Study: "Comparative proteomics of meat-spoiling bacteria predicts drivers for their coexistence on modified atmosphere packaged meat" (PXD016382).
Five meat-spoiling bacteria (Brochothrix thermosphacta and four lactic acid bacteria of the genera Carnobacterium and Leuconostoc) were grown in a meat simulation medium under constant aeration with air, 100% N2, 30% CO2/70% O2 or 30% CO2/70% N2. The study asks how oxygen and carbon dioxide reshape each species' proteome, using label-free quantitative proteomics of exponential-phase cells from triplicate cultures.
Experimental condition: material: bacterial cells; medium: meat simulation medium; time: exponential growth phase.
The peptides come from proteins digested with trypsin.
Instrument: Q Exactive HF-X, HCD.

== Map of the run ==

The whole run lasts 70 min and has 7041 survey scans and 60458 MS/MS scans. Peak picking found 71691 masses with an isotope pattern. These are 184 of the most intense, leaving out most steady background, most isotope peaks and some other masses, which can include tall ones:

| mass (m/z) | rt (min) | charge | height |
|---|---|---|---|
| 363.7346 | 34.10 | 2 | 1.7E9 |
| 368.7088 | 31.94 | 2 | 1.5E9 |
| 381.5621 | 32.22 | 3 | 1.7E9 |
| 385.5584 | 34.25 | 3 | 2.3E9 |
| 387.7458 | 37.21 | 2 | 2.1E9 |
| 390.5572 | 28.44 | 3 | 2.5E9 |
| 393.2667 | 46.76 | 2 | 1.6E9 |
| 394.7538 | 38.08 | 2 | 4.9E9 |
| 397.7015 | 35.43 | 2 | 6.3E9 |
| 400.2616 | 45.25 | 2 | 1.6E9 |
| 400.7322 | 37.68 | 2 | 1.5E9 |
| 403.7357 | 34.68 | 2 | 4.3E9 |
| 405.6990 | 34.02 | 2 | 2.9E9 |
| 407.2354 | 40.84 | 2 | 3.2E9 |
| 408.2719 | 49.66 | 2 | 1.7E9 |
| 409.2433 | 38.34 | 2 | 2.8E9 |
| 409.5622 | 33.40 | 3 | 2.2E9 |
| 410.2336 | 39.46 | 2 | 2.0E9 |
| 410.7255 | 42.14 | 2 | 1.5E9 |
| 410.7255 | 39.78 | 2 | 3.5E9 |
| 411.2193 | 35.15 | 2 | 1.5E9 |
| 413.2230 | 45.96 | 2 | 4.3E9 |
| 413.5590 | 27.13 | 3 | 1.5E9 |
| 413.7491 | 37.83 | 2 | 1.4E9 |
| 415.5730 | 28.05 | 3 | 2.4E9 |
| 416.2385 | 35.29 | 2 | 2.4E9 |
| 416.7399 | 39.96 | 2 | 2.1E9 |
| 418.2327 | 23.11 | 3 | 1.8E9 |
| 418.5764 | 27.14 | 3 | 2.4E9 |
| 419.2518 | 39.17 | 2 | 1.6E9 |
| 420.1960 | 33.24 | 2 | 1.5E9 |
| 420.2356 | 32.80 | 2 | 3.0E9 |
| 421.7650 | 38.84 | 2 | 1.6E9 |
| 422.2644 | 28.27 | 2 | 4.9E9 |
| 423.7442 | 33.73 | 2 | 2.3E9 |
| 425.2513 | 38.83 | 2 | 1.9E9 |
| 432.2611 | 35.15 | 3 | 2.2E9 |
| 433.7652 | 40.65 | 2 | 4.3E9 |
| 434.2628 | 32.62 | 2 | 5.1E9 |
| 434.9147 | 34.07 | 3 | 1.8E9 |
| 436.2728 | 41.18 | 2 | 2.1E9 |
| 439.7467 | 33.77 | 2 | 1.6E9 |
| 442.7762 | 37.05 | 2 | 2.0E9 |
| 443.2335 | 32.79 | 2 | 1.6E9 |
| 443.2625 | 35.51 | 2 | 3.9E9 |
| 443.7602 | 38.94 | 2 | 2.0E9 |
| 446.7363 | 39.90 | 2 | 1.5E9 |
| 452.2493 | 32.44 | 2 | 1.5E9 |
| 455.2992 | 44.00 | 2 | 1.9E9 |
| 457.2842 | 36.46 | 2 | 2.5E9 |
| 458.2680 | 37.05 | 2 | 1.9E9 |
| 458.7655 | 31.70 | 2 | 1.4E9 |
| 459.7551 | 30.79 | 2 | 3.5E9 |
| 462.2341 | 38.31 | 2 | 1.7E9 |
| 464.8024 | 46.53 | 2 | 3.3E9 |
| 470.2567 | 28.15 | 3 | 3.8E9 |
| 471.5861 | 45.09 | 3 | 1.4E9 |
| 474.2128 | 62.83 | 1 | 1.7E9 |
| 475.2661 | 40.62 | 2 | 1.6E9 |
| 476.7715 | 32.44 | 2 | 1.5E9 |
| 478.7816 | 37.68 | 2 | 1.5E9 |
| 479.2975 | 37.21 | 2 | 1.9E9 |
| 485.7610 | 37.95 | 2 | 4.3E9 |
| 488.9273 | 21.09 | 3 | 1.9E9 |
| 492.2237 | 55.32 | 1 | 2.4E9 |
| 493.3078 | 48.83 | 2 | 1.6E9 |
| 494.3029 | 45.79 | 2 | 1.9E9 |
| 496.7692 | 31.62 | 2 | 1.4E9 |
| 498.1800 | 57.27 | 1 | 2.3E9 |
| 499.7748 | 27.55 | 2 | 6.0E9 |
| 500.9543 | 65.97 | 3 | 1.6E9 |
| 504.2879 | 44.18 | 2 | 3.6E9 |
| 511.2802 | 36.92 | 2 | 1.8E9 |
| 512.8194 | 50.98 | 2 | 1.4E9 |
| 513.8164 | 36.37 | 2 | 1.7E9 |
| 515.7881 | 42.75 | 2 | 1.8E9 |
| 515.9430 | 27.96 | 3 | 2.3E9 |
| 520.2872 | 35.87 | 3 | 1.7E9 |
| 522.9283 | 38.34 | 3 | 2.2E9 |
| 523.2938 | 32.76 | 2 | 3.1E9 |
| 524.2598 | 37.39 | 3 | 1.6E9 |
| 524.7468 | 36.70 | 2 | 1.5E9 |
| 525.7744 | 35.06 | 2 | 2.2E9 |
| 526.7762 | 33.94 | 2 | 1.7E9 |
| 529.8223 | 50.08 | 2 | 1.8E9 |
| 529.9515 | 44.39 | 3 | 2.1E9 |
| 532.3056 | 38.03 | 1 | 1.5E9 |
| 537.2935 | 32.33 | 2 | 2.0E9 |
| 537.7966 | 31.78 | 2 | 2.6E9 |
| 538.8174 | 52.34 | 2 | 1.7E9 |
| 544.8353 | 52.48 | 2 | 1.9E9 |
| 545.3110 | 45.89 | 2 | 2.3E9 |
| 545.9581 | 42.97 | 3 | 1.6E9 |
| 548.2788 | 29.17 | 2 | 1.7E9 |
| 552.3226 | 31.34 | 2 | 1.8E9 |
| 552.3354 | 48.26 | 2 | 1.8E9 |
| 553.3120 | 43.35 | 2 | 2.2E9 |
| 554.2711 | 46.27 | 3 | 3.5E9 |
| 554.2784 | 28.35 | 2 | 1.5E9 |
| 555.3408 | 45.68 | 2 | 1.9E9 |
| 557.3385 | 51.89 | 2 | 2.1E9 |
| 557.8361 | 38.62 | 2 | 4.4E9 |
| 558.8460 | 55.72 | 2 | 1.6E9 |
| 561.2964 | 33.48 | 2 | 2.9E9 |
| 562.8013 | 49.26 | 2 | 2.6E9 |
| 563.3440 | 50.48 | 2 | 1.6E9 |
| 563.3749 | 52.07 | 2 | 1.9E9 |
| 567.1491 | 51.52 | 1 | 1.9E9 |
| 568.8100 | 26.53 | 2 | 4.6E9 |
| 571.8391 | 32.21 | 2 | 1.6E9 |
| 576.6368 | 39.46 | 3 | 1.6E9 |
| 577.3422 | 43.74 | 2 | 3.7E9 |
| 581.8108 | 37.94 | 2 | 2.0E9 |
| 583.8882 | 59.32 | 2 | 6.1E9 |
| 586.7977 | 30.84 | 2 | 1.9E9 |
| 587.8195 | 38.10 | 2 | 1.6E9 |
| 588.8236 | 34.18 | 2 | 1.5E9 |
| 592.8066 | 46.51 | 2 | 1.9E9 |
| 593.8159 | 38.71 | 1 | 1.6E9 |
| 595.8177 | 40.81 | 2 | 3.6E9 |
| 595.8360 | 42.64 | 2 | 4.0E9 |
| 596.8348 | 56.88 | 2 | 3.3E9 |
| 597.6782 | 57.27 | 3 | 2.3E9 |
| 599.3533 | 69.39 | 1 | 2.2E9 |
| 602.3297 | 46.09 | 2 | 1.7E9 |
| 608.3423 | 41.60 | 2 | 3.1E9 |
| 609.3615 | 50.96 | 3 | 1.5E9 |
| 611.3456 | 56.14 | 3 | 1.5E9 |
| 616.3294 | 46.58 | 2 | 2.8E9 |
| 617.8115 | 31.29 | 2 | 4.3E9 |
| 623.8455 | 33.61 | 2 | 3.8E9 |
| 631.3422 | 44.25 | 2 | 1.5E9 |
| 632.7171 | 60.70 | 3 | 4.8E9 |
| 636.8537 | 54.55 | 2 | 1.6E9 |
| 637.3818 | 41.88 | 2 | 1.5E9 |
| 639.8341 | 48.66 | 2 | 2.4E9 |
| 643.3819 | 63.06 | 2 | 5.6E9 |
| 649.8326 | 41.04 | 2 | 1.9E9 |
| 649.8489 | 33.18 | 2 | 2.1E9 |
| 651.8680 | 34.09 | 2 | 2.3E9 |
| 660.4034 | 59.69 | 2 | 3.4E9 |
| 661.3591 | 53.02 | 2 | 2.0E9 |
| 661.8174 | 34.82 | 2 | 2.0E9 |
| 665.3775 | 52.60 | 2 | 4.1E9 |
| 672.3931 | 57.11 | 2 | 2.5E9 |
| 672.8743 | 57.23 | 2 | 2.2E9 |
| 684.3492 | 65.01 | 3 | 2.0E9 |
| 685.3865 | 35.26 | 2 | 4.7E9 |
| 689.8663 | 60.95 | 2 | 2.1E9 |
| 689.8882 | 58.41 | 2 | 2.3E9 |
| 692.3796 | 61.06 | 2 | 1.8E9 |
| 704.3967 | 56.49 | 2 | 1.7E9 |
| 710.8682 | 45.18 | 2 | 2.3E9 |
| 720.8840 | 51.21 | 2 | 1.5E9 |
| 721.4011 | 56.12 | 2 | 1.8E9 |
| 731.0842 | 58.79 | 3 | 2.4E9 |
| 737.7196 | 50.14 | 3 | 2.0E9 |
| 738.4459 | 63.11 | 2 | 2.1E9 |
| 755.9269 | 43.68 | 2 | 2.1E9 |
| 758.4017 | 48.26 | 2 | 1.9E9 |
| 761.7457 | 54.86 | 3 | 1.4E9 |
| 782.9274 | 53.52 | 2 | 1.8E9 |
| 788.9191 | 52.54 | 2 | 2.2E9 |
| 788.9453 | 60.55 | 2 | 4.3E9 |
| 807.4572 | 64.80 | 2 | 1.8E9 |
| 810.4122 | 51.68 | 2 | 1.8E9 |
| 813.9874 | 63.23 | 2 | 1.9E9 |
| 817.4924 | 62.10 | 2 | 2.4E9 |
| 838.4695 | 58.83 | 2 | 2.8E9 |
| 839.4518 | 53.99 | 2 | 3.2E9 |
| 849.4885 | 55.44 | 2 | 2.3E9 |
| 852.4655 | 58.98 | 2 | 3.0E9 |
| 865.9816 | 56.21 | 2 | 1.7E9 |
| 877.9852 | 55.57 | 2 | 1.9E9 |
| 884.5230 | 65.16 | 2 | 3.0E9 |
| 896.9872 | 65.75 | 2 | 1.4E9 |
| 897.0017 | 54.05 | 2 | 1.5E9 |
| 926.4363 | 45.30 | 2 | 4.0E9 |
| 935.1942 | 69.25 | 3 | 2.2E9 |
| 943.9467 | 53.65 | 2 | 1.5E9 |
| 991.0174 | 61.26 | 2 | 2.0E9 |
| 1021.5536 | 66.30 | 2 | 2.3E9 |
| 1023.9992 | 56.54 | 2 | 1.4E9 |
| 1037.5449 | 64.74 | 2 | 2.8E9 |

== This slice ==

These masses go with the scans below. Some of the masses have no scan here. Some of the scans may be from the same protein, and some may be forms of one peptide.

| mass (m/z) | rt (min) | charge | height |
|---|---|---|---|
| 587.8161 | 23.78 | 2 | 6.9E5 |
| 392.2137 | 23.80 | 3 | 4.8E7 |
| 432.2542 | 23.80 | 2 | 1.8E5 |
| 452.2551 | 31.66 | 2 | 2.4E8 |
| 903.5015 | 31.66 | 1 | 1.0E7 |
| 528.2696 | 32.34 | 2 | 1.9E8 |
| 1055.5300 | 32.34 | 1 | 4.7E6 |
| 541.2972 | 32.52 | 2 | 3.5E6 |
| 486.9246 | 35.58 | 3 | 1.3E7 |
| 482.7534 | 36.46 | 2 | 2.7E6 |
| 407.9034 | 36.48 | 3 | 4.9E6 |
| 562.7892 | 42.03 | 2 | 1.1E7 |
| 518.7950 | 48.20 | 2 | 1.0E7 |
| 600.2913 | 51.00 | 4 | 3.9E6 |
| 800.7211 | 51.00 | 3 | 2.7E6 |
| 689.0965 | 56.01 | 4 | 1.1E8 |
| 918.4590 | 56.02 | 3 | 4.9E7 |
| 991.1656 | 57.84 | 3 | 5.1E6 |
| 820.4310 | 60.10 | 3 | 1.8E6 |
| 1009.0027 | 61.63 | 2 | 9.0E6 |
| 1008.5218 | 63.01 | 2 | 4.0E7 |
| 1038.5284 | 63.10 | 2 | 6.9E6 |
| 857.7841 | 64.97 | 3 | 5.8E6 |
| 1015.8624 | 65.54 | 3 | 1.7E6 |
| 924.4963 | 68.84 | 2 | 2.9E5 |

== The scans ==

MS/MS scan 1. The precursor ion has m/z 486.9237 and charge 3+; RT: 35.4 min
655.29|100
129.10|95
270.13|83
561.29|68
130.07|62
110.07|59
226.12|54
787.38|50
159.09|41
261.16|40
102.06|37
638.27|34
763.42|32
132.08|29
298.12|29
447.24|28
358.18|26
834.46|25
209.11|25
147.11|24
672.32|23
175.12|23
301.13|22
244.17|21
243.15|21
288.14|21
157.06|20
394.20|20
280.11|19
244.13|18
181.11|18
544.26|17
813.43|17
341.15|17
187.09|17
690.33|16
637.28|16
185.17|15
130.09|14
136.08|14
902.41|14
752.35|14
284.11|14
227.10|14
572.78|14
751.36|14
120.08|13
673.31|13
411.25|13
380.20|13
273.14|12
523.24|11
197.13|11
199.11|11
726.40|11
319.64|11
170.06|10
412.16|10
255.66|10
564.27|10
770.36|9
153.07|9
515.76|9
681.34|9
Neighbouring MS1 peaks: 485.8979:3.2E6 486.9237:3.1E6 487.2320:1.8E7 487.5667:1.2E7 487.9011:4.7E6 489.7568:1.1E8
Putative peptide: VGTM(ox)GALSTDVHVR [high, 90%]
Explained peaks: 110.07: imm. H, 129.10: a2, 175.12: y1, 255.66: y4^2+, 411.25: y3, 726.40: y6, 813.43: y7

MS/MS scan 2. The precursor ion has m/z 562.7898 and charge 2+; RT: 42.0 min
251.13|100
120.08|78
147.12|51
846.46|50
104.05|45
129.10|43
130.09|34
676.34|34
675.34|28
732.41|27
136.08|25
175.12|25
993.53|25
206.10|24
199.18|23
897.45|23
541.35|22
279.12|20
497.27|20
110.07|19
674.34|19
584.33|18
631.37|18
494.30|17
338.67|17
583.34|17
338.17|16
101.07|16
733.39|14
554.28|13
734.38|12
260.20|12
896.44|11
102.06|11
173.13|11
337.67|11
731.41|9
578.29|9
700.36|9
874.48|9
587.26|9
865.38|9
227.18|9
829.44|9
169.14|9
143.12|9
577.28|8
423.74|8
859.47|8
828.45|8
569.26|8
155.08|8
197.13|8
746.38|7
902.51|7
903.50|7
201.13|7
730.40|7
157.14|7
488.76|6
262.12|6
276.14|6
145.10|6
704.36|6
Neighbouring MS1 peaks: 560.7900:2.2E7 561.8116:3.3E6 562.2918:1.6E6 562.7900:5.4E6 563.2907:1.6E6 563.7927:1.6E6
Putative peptide: MFNTHSFIK [very high, 99%]
Explained peaks: 104.05: imm. M, 110.07: imm. H, 120.08: imm. F, 129.10: y1-18, 130.09: y1-17, 147.12: y1, 251.13: a2, 260.20: y2, 279.12: b2, 423.74: y7^2+, 494.30: y4, 497.27: y8^2+, 631.37: y5, 732.41: y6, 828.45: y7-18, 846.46: y7, 865.38: b7, 993.53: y8

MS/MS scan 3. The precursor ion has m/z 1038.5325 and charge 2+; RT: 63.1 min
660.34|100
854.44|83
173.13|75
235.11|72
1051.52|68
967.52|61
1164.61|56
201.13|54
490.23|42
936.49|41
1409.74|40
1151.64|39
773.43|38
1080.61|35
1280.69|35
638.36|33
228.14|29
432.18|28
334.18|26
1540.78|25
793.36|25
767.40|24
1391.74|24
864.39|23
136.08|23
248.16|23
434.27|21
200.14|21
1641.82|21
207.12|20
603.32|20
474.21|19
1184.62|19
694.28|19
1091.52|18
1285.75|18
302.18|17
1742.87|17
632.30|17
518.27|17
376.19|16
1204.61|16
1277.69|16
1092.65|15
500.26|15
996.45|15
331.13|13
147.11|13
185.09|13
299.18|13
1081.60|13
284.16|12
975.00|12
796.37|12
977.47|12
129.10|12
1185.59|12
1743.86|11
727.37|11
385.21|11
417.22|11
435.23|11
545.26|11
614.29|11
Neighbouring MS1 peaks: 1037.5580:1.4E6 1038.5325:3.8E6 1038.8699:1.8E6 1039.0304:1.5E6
Putative peptide: YAVTTMEEALLSEGFSVTK [very high, 99%]
Explained peaks: 129.10: y1-18, 136.08: imm. Y, 147.11: y1, 173.13: int VT-28, 201.13: int VT, 207.12: a2, 235.11: b2, 248.16: y2, 284.16: int VTT-18, 302.18: int VTT, 334.18: b3, 417.22: b4-18, 434.27: y4, 435.23: b4, 518.27: b5-18, 638.36: y6, 767.40: y7, 854.44: y8, 967.52: y9, 996.45: b9, 1080.61: y10, 1091.52: b10-18, 1151.64: y11, 1204.61: b11-18, 1280.69: y12, 1409.74: y13, 1540.78: y14, 1641.82: y15, 1742.87: y16

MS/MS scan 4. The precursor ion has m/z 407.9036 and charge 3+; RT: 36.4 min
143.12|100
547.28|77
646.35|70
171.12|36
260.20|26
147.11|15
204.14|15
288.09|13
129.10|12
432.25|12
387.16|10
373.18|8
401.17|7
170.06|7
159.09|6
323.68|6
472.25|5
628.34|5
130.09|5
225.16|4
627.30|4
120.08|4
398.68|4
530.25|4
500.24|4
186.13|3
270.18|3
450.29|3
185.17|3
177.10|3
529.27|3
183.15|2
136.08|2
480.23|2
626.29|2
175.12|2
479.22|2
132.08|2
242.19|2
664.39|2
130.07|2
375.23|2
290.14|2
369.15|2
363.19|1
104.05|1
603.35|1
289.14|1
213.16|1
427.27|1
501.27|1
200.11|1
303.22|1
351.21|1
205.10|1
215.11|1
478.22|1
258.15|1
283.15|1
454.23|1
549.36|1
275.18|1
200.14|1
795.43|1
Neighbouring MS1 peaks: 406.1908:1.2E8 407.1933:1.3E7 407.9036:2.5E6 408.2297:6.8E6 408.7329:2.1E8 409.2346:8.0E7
Putative peptide: KAQVMDVFKR [high, 90%]
Explained peaks: 104.05: imm. M, 120.08: imm. F, 175.12: y1, 200.14: b2, 275.18: y4^2+, 303.22: y2, 427.27: b4, 450.29: y3, 549.36: y4, 664.39: y5, 795.43: y6

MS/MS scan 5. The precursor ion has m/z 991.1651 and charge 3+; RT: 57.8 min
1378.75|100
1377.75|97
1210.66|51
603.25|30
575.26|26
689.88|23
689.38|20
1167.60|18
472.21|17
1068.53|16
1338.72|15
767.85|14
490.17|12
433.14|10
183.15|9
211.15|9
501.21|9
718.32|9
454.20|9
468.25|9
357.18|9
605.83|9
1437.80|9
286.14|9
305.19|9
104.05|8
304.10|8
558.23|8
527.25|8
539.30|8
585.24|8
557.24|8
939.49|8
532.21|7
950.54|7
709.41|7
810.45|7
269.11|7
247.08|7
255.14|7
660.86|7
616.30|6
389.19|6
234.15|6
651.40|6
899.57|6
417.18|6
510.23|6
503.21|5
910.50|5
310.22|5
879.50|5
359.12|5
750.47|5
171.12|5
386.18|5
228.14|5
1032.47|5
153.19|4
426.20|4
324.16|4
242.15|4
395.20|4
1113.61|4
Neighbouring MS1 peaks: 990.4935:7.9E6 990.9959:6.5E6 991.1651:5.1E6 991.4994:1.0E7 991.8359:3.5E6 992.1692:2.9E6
Putative peptide: MHYAITNSGGMSANVVQPYAEVSYLIR [high, 90%]
Explained peaks: 104.05: imm. M, 269.11: b2, 389.19: int QPY, 503.21: b4, 605.83: y10^2+, 616.30: b5, 651.40: y5, 660.86: y11-18^2+, 718.32: b14^2+, 767.85: b15^2+, 879.50: y7, 950.54: y8, 1032.47: b10, 1113.61: y9, 1210.66: y10, 1338.72: y11, 1437.80: y12

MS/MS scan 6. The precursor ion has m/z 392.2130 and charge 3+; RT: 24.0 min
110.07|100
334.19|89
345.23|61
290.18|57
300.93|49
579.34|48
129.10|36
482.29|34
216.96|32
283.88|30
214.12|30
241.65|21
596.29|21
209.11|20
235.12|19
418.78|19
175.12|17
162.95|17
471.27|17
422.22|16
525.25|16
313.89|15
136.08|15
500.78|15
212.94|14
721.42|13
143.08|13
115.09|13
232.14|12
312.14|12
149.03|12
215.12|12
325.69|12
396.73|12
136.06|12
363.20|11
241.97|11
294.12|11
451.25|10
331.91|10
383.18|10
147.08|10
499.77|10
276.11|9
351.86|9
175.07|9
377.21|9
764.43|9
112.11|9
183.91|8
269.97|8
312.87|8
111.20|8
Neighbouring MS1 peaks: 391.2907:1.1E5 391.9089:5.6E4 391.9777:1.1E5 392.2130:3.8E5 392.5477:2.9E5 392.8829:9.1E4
Putative peptide: SSHAAAAPHLGR [very high, 99%]
Explained peaks: 110.07: imm. H, 115.09: int AA-28, 143.08: int AA, 147.08: a2, 175.07: b2, 175.12: y1, 209.11: int HA, 214.12: int AAA, 215.12: y2-17, 232.14: y2, 235.12: int PH, 241.65: y4^2+, 290.18: y5^2+, 294.12: b3-18, 312.14: b3, 325.69: y6^2+, 334.19: y10^3+, 345.23: y3, 383.18: b4, 396.73: y8^2+, 482.29: y4, 500.78: y10^2+, 525.25: b6, 579.34: y5, 596.29: b7, 721.42: y7

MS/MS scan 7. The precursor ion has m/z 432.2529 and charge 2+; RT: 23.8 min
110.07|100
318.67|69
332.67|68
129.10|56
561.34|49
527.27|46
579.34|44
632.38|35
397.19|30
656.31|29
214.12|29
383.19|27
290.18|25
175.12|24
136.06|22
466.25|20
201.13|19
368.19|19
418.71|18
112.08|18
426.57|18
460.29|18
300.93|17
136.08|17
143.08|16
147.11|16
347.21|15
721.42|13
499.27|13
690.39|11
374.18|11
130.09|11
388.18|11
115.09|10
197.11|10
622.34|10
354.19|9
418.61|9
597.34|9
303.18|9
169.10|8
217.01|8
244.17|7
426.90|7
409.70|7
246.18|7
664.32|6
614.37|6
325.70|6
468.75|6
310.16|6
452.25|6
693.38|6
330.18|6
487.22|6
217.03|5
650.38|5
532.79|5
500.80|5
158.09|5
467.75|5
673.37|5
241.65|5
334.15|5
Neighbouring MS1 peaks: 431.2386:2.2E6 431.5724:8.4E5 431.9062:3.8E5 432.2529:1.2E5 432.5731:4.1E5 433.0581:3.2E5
Compared with scan 6, the neutral mass is about 311.13 Da lighter. The two peak together, so the shorter may have broken off the longer in the ion source. The peaks in common include scan 6's y1, y4^2+, y5, y5^2+, y6^2+ and y7. Moved by the same mass: that scan's b6 to 214.12 (b3 here).
Putative peptide: AAAAPHLGR [very high, 98%]
Explained peaks: 110.07: imm. H, 115.09: a2, 143.08: b2, 158.09: y1-17, 175.12: y1, 214.12: b3, 241.65: y4^2+, 290.18: y5^2+, 325.70: y6^2+, 579.34: y5, 650.38: y6, 721.42: y7

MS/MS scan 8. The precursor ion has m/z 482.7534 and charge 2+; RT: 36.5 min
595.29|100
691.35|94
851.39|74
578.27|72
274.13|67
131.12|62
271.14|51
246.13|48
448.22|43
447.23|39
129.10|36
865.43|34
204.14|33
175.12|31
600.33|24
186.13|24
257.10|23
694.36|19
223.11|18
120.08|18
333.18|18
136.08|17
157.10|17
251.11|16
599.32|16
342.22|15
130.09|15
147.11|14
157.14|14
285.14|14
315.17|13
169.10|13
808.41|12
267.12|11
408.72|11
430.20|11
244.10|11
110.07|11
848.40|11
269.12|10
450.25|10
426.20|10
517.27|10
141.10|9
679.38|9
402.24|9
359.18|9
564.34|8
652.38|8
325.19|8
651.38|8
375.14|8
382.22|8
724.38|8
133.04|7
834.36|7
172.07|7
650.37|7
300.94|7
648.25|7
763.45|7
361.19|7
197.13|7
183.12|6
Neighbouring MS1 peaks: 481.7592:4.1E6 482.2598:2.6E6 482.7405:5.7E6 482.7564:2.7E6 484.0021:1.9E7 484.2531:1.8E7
Putative peptide: VGNVFSADR [very high, 99%]
Explained peaks: 120.08: imm. F, 129.10: a2, 157.10: b2, 175.12: y1, 271.14: b3, 361.19: y3, 448.22: y4, 578.27: y5-17, 595.29: y5, 694.36: y6, 808.41: y7, 848.40: y8-17, 865.43: y8
Likely interfering peptide: IC(cam)IMNEGK, charge 2, m/z 482.74; its peaks: 147.11: y1, 204.14: y2, 274.13: b2, 333.18: y3, 447.23: y4, 691.35: y6, 851.39: y7

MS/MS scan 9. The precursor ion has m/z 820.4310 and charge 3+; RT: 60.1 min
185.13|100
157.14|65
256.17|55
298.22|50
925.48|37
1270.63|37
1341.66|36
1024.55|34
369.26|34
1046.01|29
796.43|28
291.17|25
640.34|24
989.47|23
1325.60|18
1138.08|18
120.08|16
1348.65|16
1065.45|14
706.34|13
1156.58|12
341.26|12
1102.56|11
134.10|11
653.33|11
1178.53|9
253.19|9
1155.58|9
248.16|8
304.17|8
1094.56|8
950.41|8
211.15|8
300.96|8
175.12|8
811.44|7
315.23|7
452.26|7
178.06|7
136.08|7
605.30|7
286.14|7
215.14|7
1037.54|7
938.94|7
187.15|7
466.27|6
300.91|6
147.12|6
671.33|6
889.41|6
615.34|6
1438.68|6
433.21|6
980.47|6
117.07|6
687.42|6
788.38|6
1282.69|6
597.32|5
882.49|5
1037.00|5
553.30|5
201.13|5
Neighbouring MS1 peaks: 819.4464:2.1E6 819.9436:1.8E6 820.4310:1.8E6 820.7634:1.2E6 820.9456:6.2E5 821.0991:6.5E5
Putative peptide: ALAILTVSDHIFLDEDTTAEER [very high, 99%]
Explained peaks: 120.08: imm. F, 157.14: a2, 175.12: y1, 185.13: b2, 187.15: int LT-28, 201.13: int TV, 215.14: int LT, 256.17: b3, 304.17: y2, 341.26: a4, 369.26: b4, 433.21: y3, 605.30: y5, 706.34: y6, 788.38: y13^2+, 889.41: y15^2+, 938.94: y16^2+, 950.41: y8, 980.47: y17-18^2+, 989.47: y17^2+, 1046.01: y18^2+, 1065.45: y9, 1102.56: y19^2+, 1138.08: y20^2+, 1178.53: y10, 1325.60: y11, 1438.68: y12
Likely interfering peptide: ALIANMVEGVSTGFTK, charge 2, m/z 819.44; its peaks: 147.12: y1, 248.16: y2, 298.22: b3, 452.26: y4, 640.34: y6, 796.43: y8, 925.48: y9, 1024.55: y10, 1155.58: y11

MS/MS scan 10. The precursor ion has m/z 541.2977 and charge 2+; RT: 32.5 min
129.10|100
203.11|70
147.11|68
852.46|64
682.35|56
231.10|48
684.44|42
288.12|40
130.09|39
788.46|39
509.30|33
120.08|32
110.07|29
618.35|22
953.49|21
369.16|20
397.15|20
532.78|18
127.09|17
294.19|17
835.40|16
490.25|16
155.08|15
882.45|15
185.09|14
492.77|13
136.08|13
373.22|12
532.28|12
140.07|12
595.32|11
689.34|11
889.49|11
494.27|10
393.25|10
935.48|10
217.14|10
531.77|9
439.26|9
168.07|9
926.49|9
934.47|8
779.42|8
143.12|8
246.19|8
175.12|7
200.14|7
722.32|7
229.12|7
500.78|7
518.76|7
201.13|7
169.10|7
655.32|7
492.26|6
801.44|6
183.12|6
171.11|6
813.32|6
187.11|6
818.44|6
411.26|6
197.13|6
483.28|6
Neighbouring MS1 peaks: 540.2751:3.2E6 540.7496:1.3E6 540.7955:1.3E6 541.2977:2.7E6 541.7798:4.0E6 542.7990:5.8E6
Putative peptide: KAQVM(ox)DVFK [very high, 99%]
Explained peaks: 120.08: imm. F, 129.10: y1-18, 130.09: y1-17, 147.11: y1, 183.12: b2-17, 200.14: b2, 294.19: y2, 393.25: y3, 509.30: precursor-64^2+, 532.78: precursor-17^2+, 655.32: y5, 689.34: b6, 882.45: y7, 889.49: y8-64, 935.48: b8, 953.49: y8
Likely interfering peptide: TEGISTSM(ox)IK, charge 2, m/z 541.78; its peaks: 231.10: b2, 288.12: b3, 494.27: y4, 595.32: y5, 682.35: y6, 852.46: y8

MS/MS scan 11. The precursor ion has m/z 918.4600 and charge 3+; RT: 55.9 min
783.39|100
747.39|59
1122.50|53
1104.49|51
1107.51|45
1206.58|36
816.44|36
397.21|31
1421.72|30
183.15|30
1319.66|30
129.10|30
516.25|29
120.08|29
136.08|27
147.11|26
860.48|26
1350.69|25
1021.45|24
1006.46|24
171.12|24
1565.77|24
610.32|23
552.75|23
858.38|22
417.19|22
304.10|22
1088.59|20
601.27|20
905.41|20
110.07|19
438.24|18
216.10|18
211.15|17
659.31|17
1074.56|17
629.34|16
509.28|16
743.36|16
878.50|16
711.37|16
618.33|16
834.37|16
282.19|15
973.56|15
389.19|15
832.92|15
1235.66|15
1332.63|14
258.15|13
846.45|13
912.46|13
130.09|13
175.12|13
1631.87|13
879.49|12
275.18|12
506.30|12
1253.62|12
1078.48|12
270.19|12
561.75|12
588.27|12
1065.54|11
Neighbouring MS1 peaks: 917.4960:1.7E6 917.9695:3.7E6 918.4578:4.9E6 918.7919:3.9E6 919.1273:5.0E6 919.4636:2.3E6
Putative peptide: NTFSHGVDYTPIADFDLLHTAYQK [very high, 99%]
Explained peaks: 110.07: imm. H, 120.08: imm. F, 129.10: y1-18, 130.09: y1-17, 136.08: imm. Y, 147.11: y1, 183.15: int PI-28, 211.15: int PI, 216.10: b2, 258.15: y2-17, 275.18: y2, 282.19: int PIA, 397.21: int PIAD, 438.24: y3, 509.28: y4, 552.75: b10-18^2+, 561.75: b10^2+, 601.27: b11-18^2+, 618.33: y10^2+, 659.31: int PIADFD, 711.37: y12^2+, 743.36: b7, 747.39: y6, 816.44: y14^2+, 858.38: b8, 860.48: y7, 912.46: precursor-18^3+, 973.56: y8, 1021.45: b9, 1088.59: y9, 1104.49: b10-18, 1122.50: b10, 1235.66: y10, 1332.63: b12, 1350.69: y11, 1421.72: y12, 1631.87: y14
Likely interfering peptide: GMDIVIVTTANTDEEAR, charge 2, m/z 917.96; its peaks: 175.12: y1, 304.10: b3, 417.19: b4, 516.25: b5, 629.34: b6, 834.37: y7, 905.41: y8, 1006.46: y9, 1107.51: y10, 1206.58: y11, 1319.66: y12

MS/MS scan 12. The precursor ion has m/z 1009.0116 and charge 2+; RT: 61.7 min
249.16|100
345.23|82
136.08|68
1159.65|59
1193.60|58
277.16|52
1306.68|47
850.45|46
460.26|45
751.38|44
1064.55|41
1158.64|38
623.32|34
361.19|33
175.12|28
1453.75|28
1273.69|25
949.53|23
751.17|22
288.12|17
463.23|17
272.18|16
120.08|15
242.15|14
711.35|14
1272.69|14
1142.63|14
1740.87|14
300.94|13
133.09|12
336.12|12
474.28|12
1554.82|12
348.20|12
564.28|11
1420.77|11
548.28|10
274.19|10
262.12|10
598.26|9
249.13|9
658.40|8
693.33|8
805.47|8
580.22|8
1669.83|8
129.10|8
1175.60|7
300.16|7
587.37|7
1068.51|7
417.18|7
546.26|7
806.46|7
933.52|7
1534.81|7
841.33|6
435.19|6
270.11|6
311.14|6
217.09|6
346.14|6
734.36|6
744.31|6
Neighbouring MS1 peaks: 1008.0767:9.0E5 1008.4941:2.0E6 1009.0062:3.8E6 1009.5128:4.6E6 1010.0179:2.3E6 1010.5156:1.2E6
Putative peptide: YIADTFLEDVVQYN(deam)AVR [very high, 99%]
Explained peaks: 120.08: imm. F, 136.08: imm. Y, 175.12: y1, 217.09: int DT, 249.13: int TF, 249.16: a2, 270.11: int ADT-18, 274.19: y2, 277.16: b2, 288.12: int ADT, 300.16: int IAD, 345.23: y3, 348.20: b3, 435.19: int ADTF, 460.26: y4, 463.23: b4, 546.26: b5-18, 564.28: b5, 623.32: y5, 693.33: b6-18, 711.35: b6, 734.36: y6-17, 751.38: y6, 850.45: y7, 949.53: y8, 1064.55: y9, 1068.51: b9, 1193.60: y10, 1306.68: y11, 1453.75: y12, 1554.82: y13, 1669.83: y14, 1740.87: y15

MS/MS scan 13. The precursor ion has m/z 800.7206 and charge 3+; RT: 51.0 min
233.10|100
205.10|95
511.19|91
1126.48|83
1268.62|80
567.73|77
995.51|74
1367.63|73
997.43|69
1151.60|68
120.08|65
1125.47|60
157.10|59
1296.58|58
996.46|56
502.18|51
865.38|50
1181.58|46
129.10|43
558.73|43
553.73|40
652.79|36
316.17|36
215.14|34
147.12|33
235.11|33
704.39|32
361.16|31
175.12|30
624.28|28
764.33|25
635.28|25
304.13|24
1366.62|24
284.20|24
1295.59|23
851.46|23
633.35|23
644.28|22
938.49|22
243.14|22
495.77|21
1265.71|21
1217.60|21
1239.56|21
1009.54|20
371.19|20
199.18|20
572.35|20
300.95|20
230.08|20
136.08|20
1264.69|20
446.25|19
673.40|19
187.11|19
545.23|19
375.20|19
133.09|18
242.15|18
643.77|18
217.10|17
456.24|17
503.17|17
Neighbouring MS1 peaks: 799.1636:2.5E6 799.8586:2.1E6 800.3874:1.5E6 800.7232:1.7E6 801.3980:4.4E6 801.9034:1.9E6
Putative peptide: EGN(deam)GHGC(cam)GHNLLGVGSFAAAC(cam)ALK via the M+2 peak [moderate, 80%]; or EGNGHGC(cam)GHN(deam)LLGVGSFAAAC(cam)ALK via the M+2 peak [very low, 10%]
Explained peaks (top candidate): 120.08: imm. F, 129.10: y1-18, 147.12: y1, 230.08: int GN(deam)G, 284.20: int LLG, 502.18: b10-18^2+, 511.19: b10^2+, 558.73: b11-18^2+, 567.73: b11^2+, 624.28: b12^2+, 633.35: y6, 643.77: b13-18^2+, 644.28: b13-17^2+, 652.79: b13^2+, 704.39: y7, 851.46: y8, 938.49: y9, 995.51: y10, 1151.60: y12, 1264.69: y13, 1265.71: y13 M+1

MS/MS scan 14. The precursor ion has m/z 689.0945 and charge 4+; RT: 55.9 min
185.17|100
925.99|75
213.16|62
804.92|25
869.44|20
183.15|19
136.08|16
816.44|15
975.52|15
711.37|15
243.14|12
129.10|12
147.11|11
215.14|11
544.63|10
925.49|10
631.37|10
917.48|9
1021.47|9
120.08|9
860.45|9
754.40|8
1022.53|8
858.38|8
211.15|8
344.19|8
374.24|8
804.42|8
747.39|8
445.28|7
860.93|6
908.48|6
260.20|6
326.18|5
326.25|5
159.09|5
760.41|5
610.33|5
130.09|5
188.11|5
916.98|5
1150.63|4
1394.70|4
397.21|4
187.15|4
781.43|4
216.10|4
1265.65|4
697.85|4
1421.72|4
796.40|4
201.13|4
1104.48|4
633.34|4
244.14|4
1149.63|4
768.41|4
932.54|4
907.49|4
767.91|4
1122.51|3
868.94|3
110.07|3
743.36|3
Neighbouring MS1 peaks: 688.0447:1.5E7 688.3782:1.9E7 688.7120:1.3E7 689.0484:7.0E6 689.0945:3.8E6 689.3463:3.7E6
Same neutral mass as scan 11, at another charge and at about the same time. Recurring here: that scan's b7, b8, b10, y1, y6, y12, y12^2+ and y14^2+.
Putative peptide: NTFSHGVDYTPIADFDLLHTAYQK [high, 90%]
Explained peaks: 110.07: imm. H, 120.08: imm. F, 129.10: y1-18, 130.09: y1-17, 136.08: imm. Y, 147.11: y1, 188.11: a2, 216.10: b2, 544.63: y14^3+, 610.33: y5, 711.37: y12^2+, 743.36: b7, 747.39: y6, 767.91: y13^2+, 768.41: y13^2+ M+1, 816.44: y14^2+, 858.38: b8, 1104.48: b10-18, 1122.51: b10, 1421.72: y12
Likely interfering peptide: IVLETLEDKNFEWANLK, charge 3, m/z 688.04; its peaks: 213.16: b2, 260.20: y2, 326.25: b3, 374.24: y3, 445.28: y4, 631.37: y5, 760.41: y6

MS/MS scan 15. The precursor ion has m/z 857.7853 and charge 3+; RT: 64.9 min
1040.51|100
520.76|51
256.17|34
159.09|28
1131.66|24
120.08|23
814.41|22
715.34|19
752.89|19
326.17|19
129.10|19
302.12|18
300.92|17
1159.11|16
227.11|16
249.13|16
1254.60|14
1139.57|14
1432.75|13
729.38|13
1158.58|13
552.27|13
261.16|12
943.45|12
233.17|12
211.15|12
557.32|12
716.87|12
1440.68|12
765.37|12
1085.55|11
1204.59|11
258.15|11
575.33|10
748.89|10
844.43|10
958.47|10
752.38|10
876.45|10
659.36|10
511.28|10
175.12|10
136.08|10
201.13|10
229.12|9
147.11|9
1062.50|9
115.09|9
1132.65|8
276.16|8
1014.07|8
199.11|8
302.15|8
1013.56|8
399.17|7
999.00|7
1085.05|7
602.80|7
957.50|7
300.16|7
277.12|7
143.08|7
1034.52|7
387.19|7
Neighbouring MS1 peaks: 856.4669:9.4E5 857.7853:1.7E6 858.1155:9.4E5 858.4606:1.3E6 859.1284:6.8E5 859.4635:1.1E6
Putative peptide: AAIFTALSDKIWDVPEVYFEEK [very high, 99%]
Explained peaks: 115.09: a2, 120.08: imm. F, 129.10: y1-18, 136.08: imm. Y, 143.08: b2, 147.11: y1, 159.09: imm. W, 199.11: int PE-28, 201.13: int LS, 227.11: int PE, 229.12: int EV, 233.17: int IF-28, 249.13: int FT, 256.17: b3, 258.15: y2-18, 261.16: int IF, 276.16: y2, 302.12: int WD, 326.17: int VPE, 387.19: y3-18, 520.76: y8^2+, 552.27: y4, 557.32: b11-18^2+, 575.33: b6, 659.36: b12^2+, 715.34: y5, 716.87: b13^2+, 814.41: y6, 943.45: y7, 999.00: y16^2+, 1034.52: y17^2+, 1040.51: y8, 1085.05: y18^2+, 1085.55: y18^2+ M+1, 1131.66: b11, 1139.57: y9, 1158.58: y19^2+, 1204.59: b21-17^2+, 1254.60: y10, 1432.75: b13, 1440.68: y11

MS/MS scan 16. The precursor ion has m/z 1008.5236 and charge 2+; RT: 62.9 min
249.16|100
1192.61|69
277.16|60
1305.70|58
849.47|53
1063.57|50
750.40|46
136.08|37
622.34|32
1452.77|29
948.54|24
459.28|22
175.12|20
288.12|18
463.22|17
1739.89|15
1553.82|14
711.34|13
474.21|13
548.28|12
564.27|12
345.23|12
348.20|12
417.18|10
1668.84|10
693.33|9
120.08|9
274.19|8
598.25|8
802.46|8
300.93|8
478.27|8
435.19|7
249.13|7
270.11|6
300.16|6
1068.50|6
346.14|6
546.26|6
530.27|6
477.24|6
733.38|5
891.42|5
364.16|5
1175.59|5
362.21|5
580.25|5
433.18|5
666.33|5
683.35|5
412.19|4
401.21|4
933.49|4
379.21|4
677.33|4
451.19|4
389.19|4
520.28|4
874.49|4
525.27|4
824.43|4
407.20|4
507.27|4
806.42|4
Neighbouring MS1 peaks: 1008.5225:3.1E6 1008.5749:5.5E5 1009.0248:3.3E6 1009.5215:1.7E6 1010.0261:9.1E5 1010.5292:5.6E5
Relative to scan 12, the neutral mass is about 0.98 Da lighter. The peaks in common include scan 12's b3, b4, b5, b6, b9, y1, y2 and y3. Shifted by that mass: that scan's y4 to 459.28, y5 to 622.34, y6 to 750.40, y7 to 849.47, y8 to 948.54.
Putative peptide: YIADTFLEDVVQYNAVR [very high, 99%]
Explained peaks: 120.08: imm. F, 136.08: imm. Y, 175.12: y1, 249.13: int TF, 249.16: a2, 270.11: int ADT-18, 274.19: y2, 277.16: b2, 288.12: int ADT, 300.16: int IAD, 345.23: y3, 346.14: int DTF-18, 348.20: b3, 362.21: int TFL, 364.16: int DTF, 401.21: int IADT, 435.19: int ADTF, 459.28: y4, 463.22: b4, 477.24: int DTFL, 546.26: b5-18, 564.27: b5, 622.34: y5, 683.35: a6, 693.33: b6-18, 711.34: b6, 733.38: y6-17, 750.40: y6, 806.42: b7-18, 824.43: b7, 849.47: y7, 948.54: y8, 1063.57: y9, 1068.50: b9, 1175.59: y10-17, 1192.61: y10, 1305.70: y11, 1452.77: y12, 1553.82: y13, 1668.84: y14, 1739.89: y15

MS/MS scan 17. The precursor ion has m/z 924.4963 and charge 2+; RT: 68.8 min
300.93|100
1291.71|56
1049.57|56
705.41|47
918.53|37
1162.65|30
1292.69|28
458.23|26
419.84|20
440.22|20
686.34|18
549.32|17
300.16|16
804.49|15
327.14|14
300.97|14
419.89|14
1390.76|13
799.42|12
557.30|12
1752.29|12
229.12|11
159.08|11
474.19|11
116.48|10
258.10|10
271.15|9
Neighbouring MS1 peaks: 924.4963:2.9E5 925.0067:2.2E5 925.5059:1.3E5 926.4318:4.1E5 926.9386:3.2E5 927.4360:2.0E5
Putative peptide: SALDAVELMNVGVNFLR [high, 90%]
Explained peaks: 159.08: b2, 229.12: int LD, 300.16: int ALD, 440.22: b5-18, 458.23: b5, 549.32: y4, 557.30: b6, 686.34: b7, 705.41: y6, 799.42: b8, 804.49: y7, 918.53: y8, 1049.57: y9, 1162.65: y10, 1291.71: y11, 1390.76: y12

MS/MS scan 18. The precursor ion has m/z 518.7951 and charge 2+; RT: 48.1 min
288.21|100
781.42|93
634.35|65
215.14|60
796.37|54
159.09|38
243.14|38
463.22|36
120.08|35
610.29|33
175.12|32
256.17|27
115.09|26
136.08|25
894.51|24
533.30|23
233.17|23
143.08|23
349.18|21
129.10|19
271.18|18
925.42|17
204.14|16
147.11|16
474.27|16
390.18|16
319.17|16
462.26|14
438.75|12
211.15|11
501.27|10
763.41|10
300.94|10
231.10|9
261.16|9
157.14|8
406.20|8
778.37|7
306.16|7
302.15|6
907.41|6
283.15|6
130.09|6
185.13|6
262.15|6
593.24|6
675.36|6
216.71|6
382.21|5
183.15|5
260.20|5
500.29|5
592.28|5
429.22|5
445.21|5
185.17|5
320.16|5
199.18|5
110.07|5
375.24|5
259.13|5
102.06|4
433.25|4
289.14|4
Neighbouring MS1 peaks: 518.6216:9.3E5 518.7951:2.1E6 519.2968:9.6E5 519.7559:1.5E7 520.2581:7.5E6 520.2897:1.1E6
Compared with scan 15, this peptide measures about 1534.76 Da lighter. Recurring here: that scan's b2, b3 and y1.
Putative peptide: AAIFTALSDK [very high, 99%]
Explained peaks: 115.09: a2, 120.08: imm. F, 129.10: y1-18, 130.09: y1-17, 143.08: b2, 147.11: y1, 256.17: b3, 302.15: int FTA-18, 320.16: int FTA, 349.18: y3, 382.21: y7-18^2+, 433.25: int AIFT, 438.75: y8-18^2+, 462.26: y4, 474.27: y9-18^2+, 533.30: y5, 634.35: y6, 763.41: y7-18, 781.42: y7, 894.51: y8

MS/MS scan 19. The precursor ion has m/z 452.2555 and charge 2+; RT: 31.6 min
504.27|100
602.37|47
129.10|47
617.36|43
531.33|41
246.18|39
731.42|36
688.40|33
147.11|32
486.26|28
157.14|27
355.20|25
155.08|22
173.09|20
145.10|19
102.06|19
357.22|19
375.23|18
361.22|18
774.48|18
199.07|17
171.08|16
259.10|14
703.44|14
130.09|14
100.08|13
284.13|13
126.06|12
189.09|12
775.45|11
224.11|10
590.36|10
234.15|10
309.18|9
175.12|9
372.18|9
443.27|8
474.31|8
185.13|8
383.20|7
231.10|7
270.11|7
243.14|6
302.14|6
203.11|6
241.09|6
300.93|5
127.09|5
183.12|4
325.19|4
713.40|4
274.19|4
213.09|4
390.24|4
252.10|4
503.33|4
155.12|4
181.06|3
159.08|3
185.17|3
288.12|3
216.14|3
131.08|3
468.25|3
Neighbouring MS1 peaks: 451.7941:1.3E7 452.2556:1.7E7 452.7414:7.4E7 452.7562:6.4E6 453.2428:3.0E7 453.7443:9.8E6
Putative peptide: ATEAGLSVR [very high, 99%]
Explained peaks: 102.06: imm. E, 145.10: a2, 155.08: b2-18, 173.09: b2, 175.12: y1, 274.19: y2, 284.13: b3-18, 302.14: b3, 357.22: int GLSV, 361.22: y3, 474.31: y4, 531.33: y5, 602.37: y6, 713.40: y7-18, 731.42: y7
Likely interfering peptide: KAISLGVSK, charge 2, m/z 451.79; its peaks: 147.11: y1, 234.15: y2, 390.24: y4, 503.33: y5, 590.36: y6, 703.44: y7, 774.48: y8

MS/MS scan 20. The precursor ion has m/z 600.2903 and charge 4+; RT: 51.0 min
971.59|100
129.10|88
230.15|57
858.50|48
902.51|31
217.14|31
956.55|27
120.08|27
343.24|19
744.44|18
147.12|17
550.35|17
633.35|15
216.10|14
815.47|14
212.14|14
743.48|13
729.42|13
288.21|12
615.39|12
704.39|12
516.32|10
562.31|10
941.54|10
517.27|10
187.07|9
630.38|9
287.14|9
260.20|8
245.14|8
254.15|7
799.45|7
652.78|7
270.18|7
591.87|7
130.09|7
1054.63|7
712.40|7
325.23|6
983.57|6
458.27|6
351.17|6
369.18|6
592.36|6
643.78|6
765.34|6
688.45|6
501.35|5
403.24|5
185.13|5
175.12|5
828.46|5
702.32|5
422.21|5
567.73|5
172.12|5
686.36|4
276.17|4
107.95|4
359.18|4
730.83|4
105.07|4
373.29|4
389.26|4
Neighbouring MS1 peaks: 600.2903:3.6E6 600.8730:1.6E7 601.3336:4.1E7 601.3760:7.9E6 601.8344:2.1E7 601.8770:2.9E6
Putative peptide: EGN(deam)GHGC(cam)GHNLLGVGSFAAAC(cam)ALK [moderate, 65%]; or EGNGHGC(cam)GHN(deam)LLGVGSFAAAC(cam)ALK [very low, 15%]
Explained peaks (top candidate): 120.08: imm. F, 129.10: y1-18, 130.09: y1-17, 147.12: y1, 187.07: b2, 260.20: y2, 562.31: y5, 567.73: b11^2+, 633.35: y6, 643.78: b13-18^2+, 652.78: b13^2+, 702.32: b14^2+, 704.39: y7, 730.83: b15^2+, 765.34: b16-18^2+

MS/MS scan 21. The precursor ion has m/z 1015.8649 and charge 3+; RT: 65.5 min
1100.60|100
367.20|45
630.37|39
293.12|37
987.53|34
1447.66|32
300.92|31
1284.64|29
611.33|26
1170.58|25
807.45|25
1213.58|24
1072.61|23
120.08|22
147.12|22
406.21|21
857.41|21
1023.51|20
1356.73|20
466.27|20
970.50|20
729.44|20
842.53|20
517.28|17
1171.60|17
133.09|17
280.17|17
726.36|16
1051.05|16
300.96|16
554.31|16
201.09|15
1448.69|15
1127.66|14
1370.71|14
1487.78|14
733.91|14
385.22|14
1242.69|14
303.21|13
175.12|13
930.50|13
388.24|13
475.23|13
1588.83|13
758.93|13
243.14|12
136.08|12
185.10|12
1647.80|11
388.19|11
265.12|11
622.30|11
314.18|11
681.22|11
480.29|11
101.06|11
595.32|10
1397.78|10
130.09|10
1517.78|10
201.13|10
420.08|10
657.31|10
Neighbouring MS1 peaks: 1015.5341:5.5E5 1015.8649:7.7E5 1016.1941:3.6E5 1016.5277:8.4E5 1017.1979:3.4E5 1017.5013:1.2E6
Putative peptide: RISVQGTGMGIPSISIYANELMMEYGVK via the M+1 peak [high, 90%]
Explained peaks: 130.09: y1-17, 136.08: imm. Y, 147.12: y1, 303.21: y3, 385.22: int PSIS, 466.27: y4, 595.32: y5, 726.36: y6, 733.91: b15-18^2+, 857.41: y7, 930.50: b9, 970.50: b10-17, 987.53: b10, 1072.61: a11, 1100.60: b11, 1213.58: y10, 1397.78: b14, 1647.80: y14

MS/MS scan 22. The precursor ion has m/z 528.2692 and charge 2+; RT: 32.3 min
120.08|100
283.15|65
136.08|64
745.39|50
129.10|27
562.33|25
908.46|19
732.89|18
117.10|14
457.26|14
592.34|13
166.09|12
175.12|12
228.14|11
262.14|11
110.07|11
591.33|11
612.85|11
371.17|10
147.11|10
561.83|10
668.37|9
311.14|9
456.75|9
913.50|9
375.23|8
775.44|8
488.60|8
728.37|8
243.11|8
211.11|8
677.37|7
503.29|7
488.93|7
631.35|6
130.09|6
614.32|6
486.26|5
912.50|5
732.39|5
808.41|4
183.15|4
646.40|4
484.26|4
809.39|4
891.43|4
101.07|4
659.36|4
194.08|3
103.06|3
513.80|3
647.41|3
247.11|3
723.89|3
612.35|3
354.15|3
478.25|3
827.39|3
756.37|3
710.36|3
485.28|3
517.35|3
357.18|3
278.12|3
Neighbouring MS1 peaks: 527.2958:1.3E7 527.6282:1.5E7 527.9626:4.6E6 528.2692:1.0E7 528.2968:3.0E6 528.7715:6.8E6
Putative peptide: FYNQQLDK [very high, 99%]
Explained peaks: 101.07: imm. Q, 120.08: imm. F, 129.10: y1-18, 130.09: y1-17, 136.08: imm. Y, 147.11: y1, 243.11: int NQ, 262.14: y2, 278.12: int YN, 283.15: a2, 311.14: b2, 357.18: int QLD, 371.17: int NQQ, 375.23: y3, 484.26: int NQQL, 485.28: y4-18, 486.26: y4-17, 503.29: y4, 614.32: y5-17, 631.35: y5, 728.37: y6-17, 745.39: y6, 891.43: y7-17, 908.46: y7

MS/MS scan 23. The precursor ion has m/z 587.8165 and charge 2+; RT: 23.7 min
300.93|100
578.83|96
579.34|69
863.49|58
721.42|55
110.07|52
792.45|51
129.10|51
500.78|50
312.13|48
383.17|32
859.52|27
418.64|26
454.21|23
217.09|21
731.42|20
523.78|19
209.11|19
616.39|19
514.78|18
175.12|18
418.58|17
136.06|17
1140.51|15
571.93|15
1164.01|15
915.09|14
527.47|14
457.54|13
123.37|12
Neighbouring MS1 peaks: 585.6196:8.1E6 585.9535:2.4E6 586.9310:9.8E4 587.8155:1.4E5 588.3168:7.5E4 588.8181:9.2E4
Same neutral mass as scan 6, at another charge and at about the same time. Shared peaks include that scan's b3, b4, y1, y5, y7 and y10^2+.
Putative peptide: SSHAAAAPHLGR [very high, 99%]
Explained peaks: 110.07: imm. H, 175.12: y1, 209.11: int HA, 312.13: b3, 383.17: b4, 454.21: b5, 500.78: y10^2+, 579.34: y5, 721.42: y7, 792.45: y8, 863.49: y9

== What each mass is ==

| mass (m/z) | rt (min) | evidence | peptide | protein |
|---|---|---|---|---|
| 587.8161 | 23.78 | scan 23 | SSHAAAAPHLGR | Amidohydrolase (A0A1D2K2Z5) |
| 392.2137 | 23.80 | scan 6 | SSHAAAAPHLGR | Amidohydrolase (A0A1D2K2Z5) |
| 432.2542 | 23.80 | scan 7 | AAAAPHLGR | Amidohydrolase (A0A1D2K2Z5) |
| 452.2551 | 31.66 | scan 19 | ATEAGLSVR | deoD |
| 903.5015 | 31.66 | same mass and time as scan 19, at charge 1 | ATEAGLSVR | deoD |
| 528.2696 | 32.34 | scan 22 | FYNQQLDK | deoD |
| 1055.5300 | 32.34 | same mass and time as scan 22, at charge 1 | FYNQQLDK | deoD |
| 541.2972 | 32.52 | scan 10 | KAQVM(ox)DVFK | Amidohydrolase (A0A1D2K2Z5) |
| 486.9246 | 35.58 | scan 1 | VGTM(ox)GALSTDVHVR | deoD |
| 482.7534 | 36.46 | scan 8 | VGNVFSADR | deoD |
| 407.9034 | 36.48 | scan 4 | KAQVMDVFKR | Amidohydrolase (A0A1D2K2Z5) |
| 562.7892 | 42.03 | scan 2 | MFNTHSFIK | Amidohydrolase (A0A1D2K2Z5) |
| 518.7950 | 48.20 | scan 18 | AAIFTALSDK | Amidohydrolase (A0A1D2K2Z5) |
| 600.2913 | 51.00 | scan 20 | EGN(deam)GHGC(cam)GHNLLGVGSFAAAC(cam)ALK (uncertain) | Amidohydrolase (A0A1D2K2Z5), if the peptide is right |
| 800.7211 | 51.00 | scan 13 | EGN(deam)GHGC(cam)GHNLLGVGSFAAAC(cam)ALK via the M+2 peak (uncertain) | Amidohydrolase (A0A1D2K2Z5) |
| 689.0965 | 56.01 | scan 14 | NTFSHGVDYTPIADFDLLHTAYQK | deoD |
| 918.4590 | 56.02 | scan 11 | NTFSHGVDYTPIADFDLLHTAYQK | deoD |
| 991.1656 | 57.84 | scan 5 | MHYAITNSGGMSANVVQPYAEVSYLIR | Amidohydrolase (A0A1D2K2Z5) |
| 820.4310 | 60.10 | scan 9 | ALAILTVSDHIFLDEDTTAEER | deoD |
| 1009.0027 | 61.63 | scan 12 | YIADTFLEDVVQYN(deam)AVR | deoD |
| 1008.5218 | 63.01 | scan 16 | YIADTFLEDVVQYNAVR | deoD |
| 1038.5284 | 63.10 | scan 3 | YAVTTMEEALLSEGFSVTK | Amidohydrolase (A0A1D2K2Z5) |
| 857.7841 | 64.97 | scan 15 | AAIFTALSDKIWDVPEVYFEEK | Amidohydrolase (A0A1D2K2Z5) |
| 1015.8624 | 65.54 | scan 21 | RISVQGTGMGIPSISIYANELMMEYGVK via the M+1 peak | deoD |
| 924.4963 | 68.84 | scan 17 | SALDAVELMNVGVNFLR | Amidohydrolase (A0A1D2K2Z5) |

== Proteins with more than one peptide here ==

- Scans 1, 8, 9, 11, 12, 14, 16, 19, 21 and 22: 8 peptides of Purine nucleoside phosphorylase DeoD-type (deoD, A0A1D2K8X1). These scans cover residues 27-43, 56-83, 88-101, 118-167 and 196-217 of its 235 residues.
- Scans 2, 3, 4, 5, 6, 7, 10, 13, 15, 17, 18 and 23: 11 peptides of Amidohydrolase (CNY62_01210, A0A1D2K2Z5). These scans cover residues 1-9, 12-52, 99-122, 193-221, 230-256 and 260-269 of its 465 residues. Scan 20 may belong here too.